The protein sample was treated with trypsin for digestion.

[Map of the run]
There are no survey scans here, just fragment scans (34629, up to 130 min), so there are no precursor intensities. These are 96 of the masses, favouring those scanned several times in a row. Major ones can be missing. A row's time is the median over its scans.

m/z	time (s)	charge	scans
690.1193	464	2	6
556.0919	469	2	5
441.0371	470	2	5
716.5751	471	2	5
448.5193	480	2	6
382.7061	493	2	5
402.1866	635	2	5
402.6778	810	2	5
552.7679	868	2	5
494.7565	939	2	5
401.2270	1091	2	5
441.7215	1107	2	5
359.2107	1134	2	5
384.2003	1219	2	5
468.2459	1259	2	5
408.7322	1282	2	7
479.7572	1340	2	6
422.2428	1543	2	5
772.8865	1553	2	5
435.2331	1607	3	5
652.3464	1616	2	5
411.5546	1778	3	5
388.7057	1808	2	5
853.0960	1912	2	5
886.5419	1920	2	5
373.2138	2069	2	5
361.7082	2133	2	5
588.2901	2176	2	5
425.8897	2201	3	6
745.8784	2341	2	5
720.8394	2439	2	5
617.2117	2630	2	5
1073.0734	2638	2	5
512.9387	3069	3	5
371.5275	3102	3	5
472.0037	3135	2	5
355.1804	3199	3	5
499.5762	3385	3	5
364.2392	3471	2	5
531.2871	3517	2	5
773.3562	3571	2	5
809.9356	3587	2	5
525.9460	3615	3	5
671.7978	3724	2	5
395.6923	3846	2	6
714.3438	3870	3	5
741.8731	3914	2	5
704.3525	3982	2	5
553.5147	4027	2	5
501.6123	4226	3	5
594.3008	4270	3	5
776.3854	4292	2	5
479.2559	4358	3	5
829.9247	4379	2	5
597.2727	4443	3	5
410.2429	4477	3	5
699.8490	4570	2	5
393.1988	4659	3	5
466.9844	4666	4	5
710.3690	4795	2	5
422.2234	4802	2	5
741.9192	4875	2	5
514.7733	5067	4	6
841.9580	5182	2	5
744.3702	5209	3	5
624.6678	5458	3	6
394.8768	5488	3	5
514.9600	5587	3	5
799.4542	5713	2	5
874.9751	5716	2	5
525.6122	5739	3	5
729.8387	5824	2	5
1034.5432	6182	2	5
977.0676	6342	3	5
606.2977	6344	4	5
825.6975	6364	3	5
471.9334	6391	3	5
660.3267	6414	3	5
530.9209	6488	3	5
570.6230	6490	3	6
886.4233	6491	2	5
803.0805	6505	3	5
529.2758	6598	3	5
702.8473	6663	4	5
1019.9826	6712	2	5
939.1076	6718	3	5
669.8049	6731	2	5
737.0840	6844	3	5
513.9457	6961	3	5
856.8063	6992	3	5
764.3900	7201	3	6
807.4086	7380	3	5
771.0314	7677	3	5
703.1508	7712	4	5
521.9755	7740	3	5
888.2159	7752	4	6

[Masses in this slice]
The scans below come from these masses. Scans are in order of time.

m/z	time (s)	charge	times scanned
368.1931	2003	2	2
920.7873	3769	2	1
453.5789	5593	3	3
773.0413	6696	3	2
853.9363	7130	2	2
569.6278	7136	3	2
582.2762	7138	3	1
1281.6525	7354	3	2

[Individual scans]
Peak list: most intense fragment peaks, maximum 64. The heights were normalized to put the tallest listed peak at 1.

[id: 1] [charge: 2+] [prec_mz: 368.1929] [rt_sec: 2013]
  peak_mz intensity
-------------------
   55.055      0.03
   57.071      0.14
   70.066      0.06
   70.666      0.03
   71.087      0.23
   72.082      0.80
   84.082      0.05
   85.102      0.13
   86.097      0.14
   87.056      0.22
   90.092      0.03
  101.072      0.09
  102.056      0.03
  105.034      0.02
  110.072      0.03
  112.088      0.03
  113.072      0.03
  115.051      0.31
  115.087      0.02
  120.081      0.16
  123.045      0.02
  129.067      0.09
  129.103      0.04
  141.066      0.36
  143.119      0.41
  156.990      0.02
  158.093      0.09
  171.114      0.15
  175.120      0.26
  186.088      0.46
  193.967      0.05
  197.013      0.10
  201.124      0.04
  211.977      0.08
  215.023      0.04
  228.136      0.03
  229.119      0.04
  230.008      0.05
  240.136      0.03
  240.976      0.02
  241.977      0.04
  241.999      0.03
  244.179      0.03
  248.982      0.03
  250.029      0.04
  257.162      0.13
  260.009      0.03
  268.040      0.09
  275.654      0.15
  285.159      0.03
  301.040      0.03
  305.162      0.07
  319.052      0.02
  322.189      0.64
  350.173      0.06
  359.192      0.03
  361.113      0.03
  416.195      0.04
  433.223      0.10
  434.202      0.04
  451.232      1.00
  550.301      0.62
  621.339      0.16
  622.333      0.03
Ion assignments: 72.08 imm V; 87.06 a2; 101.07 GA-CO internal; 102.06 imm E; 112.09 imm R-NH3; 115.05 b2; 120.08 imm F; 129.07 GA internal; 143.12 AV-CO internal; 158.09 a3; 171.11 AV internal; 175.12 y1; 186.09 b3; 201.12 VE-CO internal; 228.14 GAV internal; 229.12 VE internal; 257.16 a4; 275.65 y4^2; 285.16 b4; 305.16 y2-NH3; 322.19 y2; 359.19 precursor-H2O^2; 433.22 y3-H2O; 434.20 y3-NH3; 451.23 y3; 550.30 y4; 621.34 y5
Ranked matches:
1) GGAVEFR	near certain, 99%

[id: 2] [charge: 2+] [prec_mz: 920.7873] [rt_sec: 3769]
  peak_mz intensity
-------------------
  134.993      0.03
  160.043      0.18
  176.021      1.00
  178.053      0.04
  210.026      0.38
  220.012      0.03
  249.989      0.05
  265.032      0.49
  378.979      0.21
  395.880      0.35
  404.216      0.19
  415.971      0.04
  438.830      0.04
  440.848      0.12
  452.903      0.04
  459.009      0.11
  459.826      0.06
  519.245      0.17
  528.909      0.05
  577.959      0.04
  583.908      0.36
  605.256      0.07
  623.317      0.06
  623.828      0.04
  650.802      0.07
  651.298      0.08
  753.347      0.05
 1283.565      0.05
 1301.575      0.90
Ion assignments: no assignments
Ranked matches: no peptide assigned

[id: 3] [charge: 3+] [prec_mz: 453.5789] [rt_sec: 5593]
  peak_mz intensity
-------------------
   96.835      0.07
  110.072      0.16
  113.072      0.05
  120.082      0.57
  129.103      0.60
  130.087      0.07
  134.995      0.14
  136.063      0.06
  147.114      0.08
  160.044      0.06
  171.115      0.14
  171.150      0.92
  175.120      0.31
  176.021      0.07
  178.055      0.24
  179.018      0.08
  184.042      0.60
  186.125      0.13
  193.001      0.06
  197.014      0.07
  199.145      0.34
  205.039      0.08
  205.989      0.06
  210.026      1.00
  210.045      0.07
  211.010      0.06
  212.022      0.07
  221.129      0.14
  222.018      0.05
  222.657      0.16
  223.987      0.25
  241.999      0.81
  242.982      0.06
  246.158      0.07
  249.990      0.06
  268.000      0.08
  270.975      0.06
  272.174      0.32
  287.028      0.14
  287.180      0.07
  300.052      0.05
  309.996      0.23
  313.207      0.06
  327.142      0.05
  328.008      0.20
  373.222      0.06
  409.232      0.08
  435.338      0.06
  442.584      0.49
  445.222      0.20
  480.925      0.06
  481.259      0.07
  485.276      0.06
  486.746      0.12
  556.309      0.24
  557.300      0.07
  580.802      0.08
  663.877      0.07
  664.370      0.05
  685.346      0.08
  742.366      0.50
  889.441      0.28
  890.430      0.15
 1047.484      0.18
Ion assignments: 110.07 imm H; 120.08 imm F; 171.15 a2; 175.12 y1; 199.15 b2; 272.17 y2; 409.23 y3; 445.22 y7^2; 486.75 y8-H2O^2; 556.31 y4; 580.80 y10^2; 685.35 y5; 742.37 y6; 889.44 y7
Ranked matches:
1) VVLGTFGEFHPR	near certain, 99%

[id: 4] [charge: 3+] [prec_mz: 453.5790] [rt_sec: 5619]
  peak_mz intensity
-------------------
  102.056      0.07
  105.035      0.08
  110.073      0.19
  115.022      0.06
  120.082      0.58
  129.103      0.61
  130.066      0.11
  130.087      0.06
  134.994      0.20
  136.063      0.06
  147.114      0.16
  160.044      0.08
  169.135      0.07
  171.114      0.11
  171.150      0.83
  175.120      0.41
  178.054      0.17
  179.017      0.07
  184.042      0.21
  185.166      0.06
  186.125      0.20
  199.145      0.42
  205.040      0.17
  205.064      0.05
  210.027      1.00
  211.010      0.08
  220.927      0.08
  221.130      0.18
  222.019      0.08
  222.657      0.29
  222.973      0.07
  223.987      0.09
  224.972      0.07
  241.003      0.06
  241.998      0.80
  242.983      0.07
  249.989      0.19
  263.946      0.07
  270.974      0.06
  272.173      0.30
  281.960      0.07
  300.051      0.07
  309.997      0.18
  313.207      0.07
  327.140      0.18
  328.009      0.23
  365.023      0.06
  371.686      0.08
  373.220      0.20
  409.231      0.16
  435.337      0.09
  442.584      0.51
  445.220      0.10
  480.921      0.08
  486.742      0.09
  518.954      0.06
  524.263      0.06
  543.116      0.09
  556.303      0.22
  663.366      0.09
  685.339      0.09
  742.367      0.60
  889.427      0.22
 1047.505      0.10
The same precursor as scan 3 and at about the same time. The peaks in common include scan 3's y1, y2, y3, y4, y5, y6, y7 and y7^2.
Ion assignments: 102.06 imm E; 110.07 imm H; 120.08 imm F; 171.15 a2; 175.12 y1; 199.15 b2; 272.17 y2; 371.69 y6^2; 409.23 y3; 445.22 y7^2; 486.74 y8-H2O^2; 524.26 y9^2; 556.30 y4; 685.34 y5; 742.37 y6; 889.43 y7; 1047.51 y9
Ranked matches:
1) VVLGTFGEFHPR	near certain, 99%

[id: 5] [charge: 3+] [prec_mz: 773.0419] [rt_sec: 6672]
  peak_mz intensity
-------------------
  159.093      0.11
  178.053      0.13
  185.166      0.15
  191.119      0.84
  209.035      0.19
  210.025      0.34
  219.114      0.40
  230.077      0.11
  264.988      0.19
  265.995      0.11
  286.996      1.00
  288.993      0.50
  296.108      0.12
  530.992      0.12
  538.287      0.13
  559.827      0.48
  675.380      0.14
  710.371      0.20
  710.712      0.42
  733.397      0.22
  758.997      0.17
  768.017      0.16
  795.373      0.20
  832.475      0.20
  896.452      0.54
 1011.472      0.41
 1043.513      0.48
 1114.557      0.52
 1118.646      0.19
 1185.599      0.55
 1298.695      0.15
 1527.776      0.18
Ion assignments: 191.12 a2; 219.11 b2; 733.40 y7; 896.45 y8; 1043.51 y9; 1114.56 y10; 1185.60 y11; 1298.70 y12
Ranked matches:
1) AFSEQNLNDIAAFYNSEAGKK	very likely, 90%

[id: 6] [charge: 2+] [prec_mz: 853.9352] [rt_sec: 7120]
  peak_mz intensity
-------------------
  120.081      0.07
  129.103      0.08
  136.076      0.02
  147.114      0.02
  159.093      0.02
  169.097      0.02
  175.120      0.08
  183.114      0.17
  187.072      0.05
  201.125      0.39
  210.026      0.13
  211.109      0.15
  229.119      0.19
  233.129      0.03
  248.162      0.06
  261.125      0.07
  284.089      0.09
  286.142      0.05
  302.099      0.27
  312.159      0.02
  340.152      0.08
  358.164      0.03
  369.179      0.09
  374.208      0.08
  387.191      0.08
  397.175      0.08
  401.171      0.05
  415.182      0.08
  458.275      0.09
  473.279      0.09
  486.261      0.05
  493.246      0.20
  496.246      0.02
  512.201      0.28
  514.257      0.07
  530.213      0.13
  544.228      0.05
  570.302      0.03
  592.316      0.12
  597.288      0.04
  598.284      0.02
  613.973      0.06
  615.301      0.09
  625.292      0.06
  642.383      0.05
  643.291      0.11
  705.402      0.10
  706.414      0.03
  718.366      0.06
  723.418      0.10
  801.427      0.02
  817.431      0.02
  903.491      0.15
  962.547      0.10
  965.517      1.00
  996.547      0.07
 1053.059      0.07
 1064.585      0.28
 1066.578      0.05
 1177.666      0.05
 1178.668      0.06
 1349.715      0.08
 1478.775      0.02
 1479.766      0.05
Ion assignments: 129.10 y1-H2O; 136.08 imm Y; 147.11 y1; 187.07 EG internal; 201.13 a2; 211.11 b2-H2O; 229.12 b2; 233.13 PY-CO internal; 248.16 y2; 261.13 PY internal; 284.09 EGD-H2O internal; 286.14 VEG internal; 302.10 EGD internal; 340.15 b3-H2O; 358.16 b3; 374.21 PYL internal; 387.19 a4; 397.18 b4-H2O; 401.17 VEGD internal; 415.18 b4; 473.28 IVPY internal; 493.25 y4; 512.20 b5-H2O; 530.21 b5; 592.32 y5; 615.30 a6; 625.29 b6-H2O; 643.29 b6; 705.40 y6; 718.37 PYLVNM internal; 965.52 y8; 1064.59 y9; 1177.67 y10; 1178.67 y10 13C; 1349.72 y12; 1478.78 y13
Ranked matches:
1) EVEGDIVPYLVNMTK	near certain, 99%

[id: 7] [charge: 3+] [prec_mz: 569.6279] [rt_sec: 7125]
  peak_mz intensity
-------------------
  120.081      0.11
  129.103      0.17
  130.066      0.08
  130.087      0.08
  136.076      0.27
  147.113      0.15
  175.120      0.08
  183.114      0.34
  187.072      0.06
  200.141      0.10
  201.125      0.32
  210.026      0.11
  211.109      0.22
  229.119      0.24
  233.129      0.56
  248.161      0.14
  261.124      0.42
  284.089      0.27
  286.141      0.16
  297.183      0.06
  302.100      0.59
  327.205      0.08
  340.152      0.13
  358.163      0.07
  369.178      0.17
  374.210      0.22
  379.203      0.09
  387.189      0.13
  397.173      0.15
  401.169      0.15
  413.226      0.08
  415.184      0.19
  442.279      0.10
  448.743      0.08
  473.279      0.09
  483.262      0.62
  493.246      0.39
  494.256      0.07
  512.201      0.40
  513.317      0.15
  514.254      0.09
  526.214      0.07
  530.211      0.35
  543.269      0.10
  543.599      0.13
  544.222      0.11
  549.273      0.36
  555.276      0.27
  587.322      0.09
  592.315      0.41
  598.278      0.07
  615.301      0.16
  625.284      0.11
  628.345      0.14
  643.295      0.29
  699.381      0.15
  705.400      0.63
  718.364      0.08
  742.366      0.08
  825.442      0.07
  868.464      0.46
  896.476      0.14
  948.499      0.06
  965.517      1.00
The same neutral mass as scan 6, in a different charge state and at about the same time. Shared peaks include that scan's b5, b6, y1, y2, y4, y5, y6 and y8.
Ion assignments: 129.10 y1-H2O; 130.09 y1-NH3; 136.08 imm Y; 147.11 y1; 187.07 EG internal; 201.13 a2; 211.11 b2-H2O; 229.12 b2; 233.13 PY-CO internal; 248.16 y2; 261.12 PY internal; 284.09 EGD-H2O internal; 286.14 VEG internal; 302.10 EGD internal; 327.21 LVN internal; 340.15 b3-H2O; 358.16 b3; 374.21 PYL internal; 379.20 y3; 387.19 a4; 397.17 b4-H2O; 401.17 VEGD internal; 415.18 b4; 473.28 IVPY internal; 483.26 y8^2; 493.25 y4; 512.20 b5-H2O; 530.21 b5; 587.32 PYLVN internal; 592.32 y5; 615.30 a6; 625.28 b6-H2O; 643.30 b6; 705.40 y6; 718.36 PYLVNM internal; 742.37 b7; 868.46 y7; 948.50 y8-NH3; 965.52 y8
Ranked matches:
1) EVEGDIVPYLVNMTK	near certain, 99%
Further peaks fit a co-eluting peptide: RPGWSLQALADAPLGR (3+), giving 175.12 y1; 442.28 y4; 513.32 y5; 628.35 y6; 699.38 y7; 825.44 b7; 896.48 b8

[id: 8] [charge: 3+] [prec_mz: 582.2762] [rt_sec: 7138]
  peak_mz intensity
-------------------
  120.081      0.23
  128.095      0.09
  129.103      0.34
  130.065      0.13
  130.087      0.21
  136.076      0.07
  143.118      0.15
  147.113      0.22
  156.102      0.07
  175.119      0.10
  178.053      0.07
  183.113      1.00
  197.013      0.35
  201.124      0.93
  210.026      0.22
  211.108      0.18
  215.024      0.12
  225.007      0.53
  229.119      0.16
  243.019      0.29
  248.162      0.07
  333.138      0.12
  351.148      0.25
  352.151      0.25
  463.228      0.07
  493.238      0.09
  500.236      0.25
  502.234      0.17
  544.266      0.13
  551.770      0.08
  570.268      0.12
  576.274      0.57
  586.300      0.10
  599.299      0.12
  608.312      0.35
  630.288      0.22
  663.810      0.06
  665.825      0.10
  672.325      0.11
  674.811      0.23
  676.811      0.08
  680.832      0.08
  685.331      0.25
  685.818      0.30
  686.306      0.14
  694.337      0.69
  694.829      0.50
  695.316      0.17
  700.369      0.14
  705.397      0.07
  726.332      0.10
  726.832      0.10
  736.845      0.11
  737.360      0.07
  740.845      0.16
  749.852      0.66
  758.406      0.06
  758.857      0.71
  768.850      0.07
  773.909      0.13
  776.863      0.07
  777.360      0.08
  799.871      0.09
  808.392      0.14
Ion assignments: no assignments
Ranked matches: unassigned

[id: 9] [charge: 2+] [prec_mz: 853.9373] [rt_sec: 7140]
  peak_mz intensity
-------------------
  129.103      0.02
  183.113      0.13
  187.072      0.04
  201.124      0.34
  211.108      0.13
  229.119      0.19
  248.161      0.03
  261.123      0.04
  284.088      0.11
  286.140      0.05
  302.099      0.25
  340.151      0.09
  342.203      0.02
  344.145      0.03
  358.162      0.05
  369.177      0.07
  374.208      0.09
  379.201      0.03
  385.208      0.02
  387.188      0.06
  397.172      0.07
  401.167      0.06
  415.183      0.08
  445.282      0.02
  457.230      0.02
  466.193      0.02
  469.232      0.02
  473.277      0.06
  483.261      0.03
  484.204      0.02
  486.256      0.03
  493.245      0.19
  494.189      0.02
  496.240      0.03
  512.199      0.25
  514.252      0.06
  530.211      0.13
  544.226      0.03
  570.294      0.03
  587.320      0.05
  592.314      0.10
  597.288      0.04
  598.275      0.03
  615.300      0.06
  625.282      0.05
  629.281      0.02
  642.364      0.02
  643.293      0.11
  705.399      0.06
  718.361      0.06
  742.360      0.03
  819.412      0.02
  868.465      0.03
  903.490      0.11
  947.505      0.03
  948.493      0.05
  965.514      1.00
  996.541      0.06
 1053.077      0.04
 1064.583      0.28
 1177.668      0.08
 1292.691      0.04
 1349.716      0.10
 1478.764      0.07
Same neutral mass as scan 7, in a different charge state and at about the same time. The peaks in common include that scan's y2, y3, y4, y5, y6, y7, y8 and y8^2.
Ion assignments: 129.10 y1-H2O; 187.07 EG internal; 201.12 a2; 211.11 b2-H2O; 229.12 b2; 248.16 y2; 261.12 PY internal; 284.09 EGD-H2O internal; 286.14 VEG internal; 302.10 EGD internal; 340.15 b3-H2O; 358.16 b3; 374.21 PYL internal; 379.20 y3; 385.21 GDIV internal; 387.19 a4; 397.17 b4-H2O; 401.17 VEGD internal; 415.18 b4; 473.28 IVPY internal; 483.26 y8^2; 493.25 y4; 512.20 b5-H2O; 530.21 b5; 587.32 PYLVN internal; 592.31 y5; 615.30 a6; 625.28 b6-H2O; 643.29 b6; 705.40 y6; 718.36 PYLVNM internal; 742.36 b7; 868.47 y7; 947.51 y8-H2O; 948.49 y8-NH3; 965.51 y8; 1064.58 y9; 1177.67 y10; 1292.69 y11; 1349.72 y12; 1478.76 y13
Ranked matches:
1) EVEGDIVPYLVNMTK	near certain, 99%

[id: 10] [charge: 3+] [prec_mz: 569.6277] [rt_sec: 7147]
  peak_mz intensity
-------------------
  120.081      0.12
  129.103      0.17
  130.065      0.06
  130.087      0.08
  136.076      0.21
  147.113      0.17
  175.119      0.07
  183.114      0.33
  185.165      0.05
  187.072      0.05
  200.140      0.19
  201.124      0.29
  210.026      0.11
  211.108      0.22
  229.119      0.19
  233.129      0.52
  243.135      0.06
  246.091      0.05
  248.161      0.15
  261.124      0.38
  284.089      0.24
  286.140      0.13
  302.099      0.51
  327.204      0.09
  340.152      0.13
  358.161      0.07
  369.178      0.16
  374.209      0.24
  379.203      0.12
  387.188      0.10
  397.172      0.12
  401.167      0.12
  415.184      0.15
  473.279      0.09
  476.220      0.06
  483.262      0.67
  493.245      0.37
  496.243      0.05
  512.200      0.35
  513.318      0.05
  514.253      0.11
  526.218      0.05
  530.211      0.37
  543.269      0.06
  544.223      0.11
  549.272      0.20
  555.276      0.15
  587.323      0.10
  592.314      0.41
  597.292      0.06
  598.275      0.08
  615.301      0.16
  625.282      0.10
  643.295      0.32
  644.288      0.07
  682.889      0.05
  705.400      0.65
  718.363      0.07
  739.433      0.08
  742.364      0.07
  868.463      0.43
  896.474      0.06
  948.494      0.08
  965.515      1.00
The same precursor as scan 7 and at about the same time. Shared peaks include that scan's y2, y3, y4, y5, y6, y7, y8 and y8^2.
Ion assignments: 129.10 y1-H2O; 130.09 y1-NH3; 136.08 imm Y; 147.11 y1; 187.07 EG internal; 201.12 a2; 211.11 b2-H2O; 229.12 b2; 233.13 PY-CO internal; 246.09 NM internal; 248.16 y2; 261.12 PY internal; 284.09 EGD-H2O internal; 286.14 VEG internal; 302.10 EGD internal; 327.20 LVN internal; 340.15 b3-H2O; 358.16 b3; 374.21 PYL internal; 379.20 y3; 387.19 a4; 397.17 b4-H2O; 401.17 VEGD internal; 415.18 b4; 473.28 IVPY internal; 476.22 y4-NH3; 483.26 y8^2; 493.25 y4; 512.20 b5-H2O; 530.21 b5; 587.32 PYLVN internal; 592.31 y5; 615.30 a6; 625.28 b6-H2O; 643.30 b6; 705.40 y6; 718.36 PYLVNM internal; 742.36 b7; 868.46 y7; 948.49 y8-NH3; 965.52 y8
Ranked matches:
1) EVEGDIVPYLVNMTK	near certain, 99%

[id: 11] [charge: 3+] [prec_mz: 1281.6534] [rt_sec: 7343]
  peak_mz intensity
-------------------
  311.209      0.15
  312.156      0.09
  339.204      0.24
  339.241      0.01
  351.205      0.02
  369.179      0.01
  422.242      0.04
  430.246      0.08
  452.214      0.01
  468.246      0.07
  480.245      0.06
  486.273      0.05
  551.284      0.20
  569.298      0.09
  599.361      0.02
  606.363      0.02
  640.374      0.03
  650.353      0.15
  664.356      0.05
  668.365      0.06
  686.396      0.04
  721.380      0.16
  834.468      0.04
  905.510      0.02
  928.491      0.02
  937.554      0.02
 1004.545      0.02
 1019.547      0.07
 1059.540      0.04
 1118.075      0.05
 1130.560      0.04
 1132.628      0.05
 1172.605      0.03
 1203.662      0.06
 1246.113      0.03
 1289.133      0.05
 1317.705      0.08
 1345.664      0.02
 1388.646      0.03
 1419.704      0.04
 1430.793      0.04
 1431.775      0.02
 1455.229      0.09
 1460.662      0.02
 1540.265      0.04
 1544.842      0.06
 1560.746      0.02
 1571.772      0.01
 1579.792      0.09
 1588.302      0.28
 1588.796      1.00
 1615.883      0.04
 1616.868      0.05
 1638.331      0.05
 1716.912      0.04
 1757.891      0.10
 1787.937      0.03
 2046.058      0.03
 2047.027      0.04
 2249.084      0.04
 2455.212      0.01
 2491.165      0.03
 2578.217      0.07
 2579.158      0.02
Ion assignments: 312.16 b3-H2O; 339.20 VPAA internal; 430.25 y3; 480.25 b5-H2O; 486.27 PGIAF internal; 551.28 b6-H2O; 569.30 b6; 599.36 PGIAFL internal; 640.37 a7; 650.35 b7-H2O; 664.36 y5; 668.37 b7; 721.38 y6; 834.47 y7; 905.51 y8; 1019.55 y9; 1132.63 y10; 1203.66 y11; 1289.13 y25^2; 1317.71 y12; 1345.66 y26^2; 1430.79 y13; 1544.84 y14; 1579.79 y31-NH3^2; 1588.30 y31^2; 1588.80 y31^2 13C; 1615.88 y15; 1716.91 y16; 1787.94 y17; 2046.06 y19
Ranked matches:
1) ETVPAAVPGIAFLSGGQSDEEATANLNAINAIGPHPWK	near certain, 99%

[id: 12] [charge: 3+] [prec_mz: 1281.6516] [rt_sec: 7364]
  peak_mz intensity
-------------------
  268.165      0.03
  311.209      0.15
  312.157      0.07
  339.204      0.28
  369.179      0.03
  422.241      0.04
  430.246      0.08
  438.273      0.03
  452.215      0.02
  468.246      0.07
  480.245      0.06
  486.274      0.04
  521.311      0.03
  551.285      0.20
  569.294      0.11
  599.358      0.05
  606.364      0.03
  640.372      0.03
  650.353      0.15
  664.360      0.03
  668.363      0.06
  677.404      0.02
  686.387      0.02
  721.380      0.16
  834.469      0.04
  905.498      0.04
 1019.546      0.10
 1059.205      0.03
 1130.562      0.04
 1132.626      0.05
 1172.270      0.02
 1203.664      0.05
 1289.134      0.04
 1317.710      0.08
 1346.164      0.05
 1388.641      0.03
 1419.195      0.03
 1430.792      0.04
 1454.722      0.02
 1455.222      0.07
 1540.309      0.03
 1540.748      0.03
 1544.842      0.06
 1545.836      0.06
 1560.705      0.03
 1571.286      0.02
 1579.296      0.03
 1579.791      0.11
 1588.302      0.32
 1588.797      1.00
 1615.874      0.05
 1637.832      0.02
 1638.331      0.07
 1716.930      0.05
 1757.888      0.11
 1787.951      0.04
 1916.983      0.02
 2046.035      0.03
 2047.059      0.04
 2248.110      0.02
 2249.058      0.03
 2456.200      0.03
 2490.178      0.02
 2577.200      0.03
Same precursor as scan 11 and at about the same time. The peaks in common include scan 11's y13, y14, y15, y16, y17, y19, y25^2 and y31^2.
Ion assignments: 268.17 VPA internal; 312.16 b3-H2O; 339.20 VPAA internal; 430.25 y3; 480.25 b5-H2O; 486.27 PGIAF internal; 551.29 b6-H2O; 569.29 b6; 599.36 PGIAFL internal; 640.37 a7; 650.35 b7-H2O; 664.36 y5; 668.36 b7; 721.38 y6; 834.47 y7; 905.50 y8; 1019.55 y9; 1132.63 y10; 1203.66 y11; 1289.13 y25^2; 1317.71 y12; 1419.20 y27^2; 1430.79 y13; 1454.72 y28^2; 1455.22 y28^2 13C; 1544.84 y14; 1545.84 y14 13C; 1579.30 y31-H2O^2; 1579.79 y31-NH3^2; 1588.30 y31^2; 1588.80 y31^2 13C; 1615.87 y15; 1637.83 y32^2; 1638.33 y32^2 13C; 1716.93 y16; 1787.95 y17; 1916.98 y18; 2046.04 y19; 2248.11 y21; 2490.18 y24; 2577.20 y25
Ranked matches:
1) ETVPAAVPGIAFLSGGQSDEEATANLNAINAIGPHPWK	near certain, 99%

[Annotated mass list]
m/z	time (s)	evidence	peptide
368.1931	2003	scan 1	GGAVEFR
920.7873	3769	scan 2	unknown
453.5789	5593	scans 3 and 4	VVLGTFGEFHPR
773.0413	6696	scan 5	AFSEQNLNDIAAFYNSEAGKK
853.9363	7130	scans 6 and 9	EVEGDIVPYLVNMTK
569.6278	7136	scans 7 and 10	EVEGDIVPYLVNMTK
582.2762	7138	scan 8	unknown
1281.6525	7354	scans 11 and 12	ETVPAAVPGIAFLSGGQSDEEATANLNAINAIGPHPWK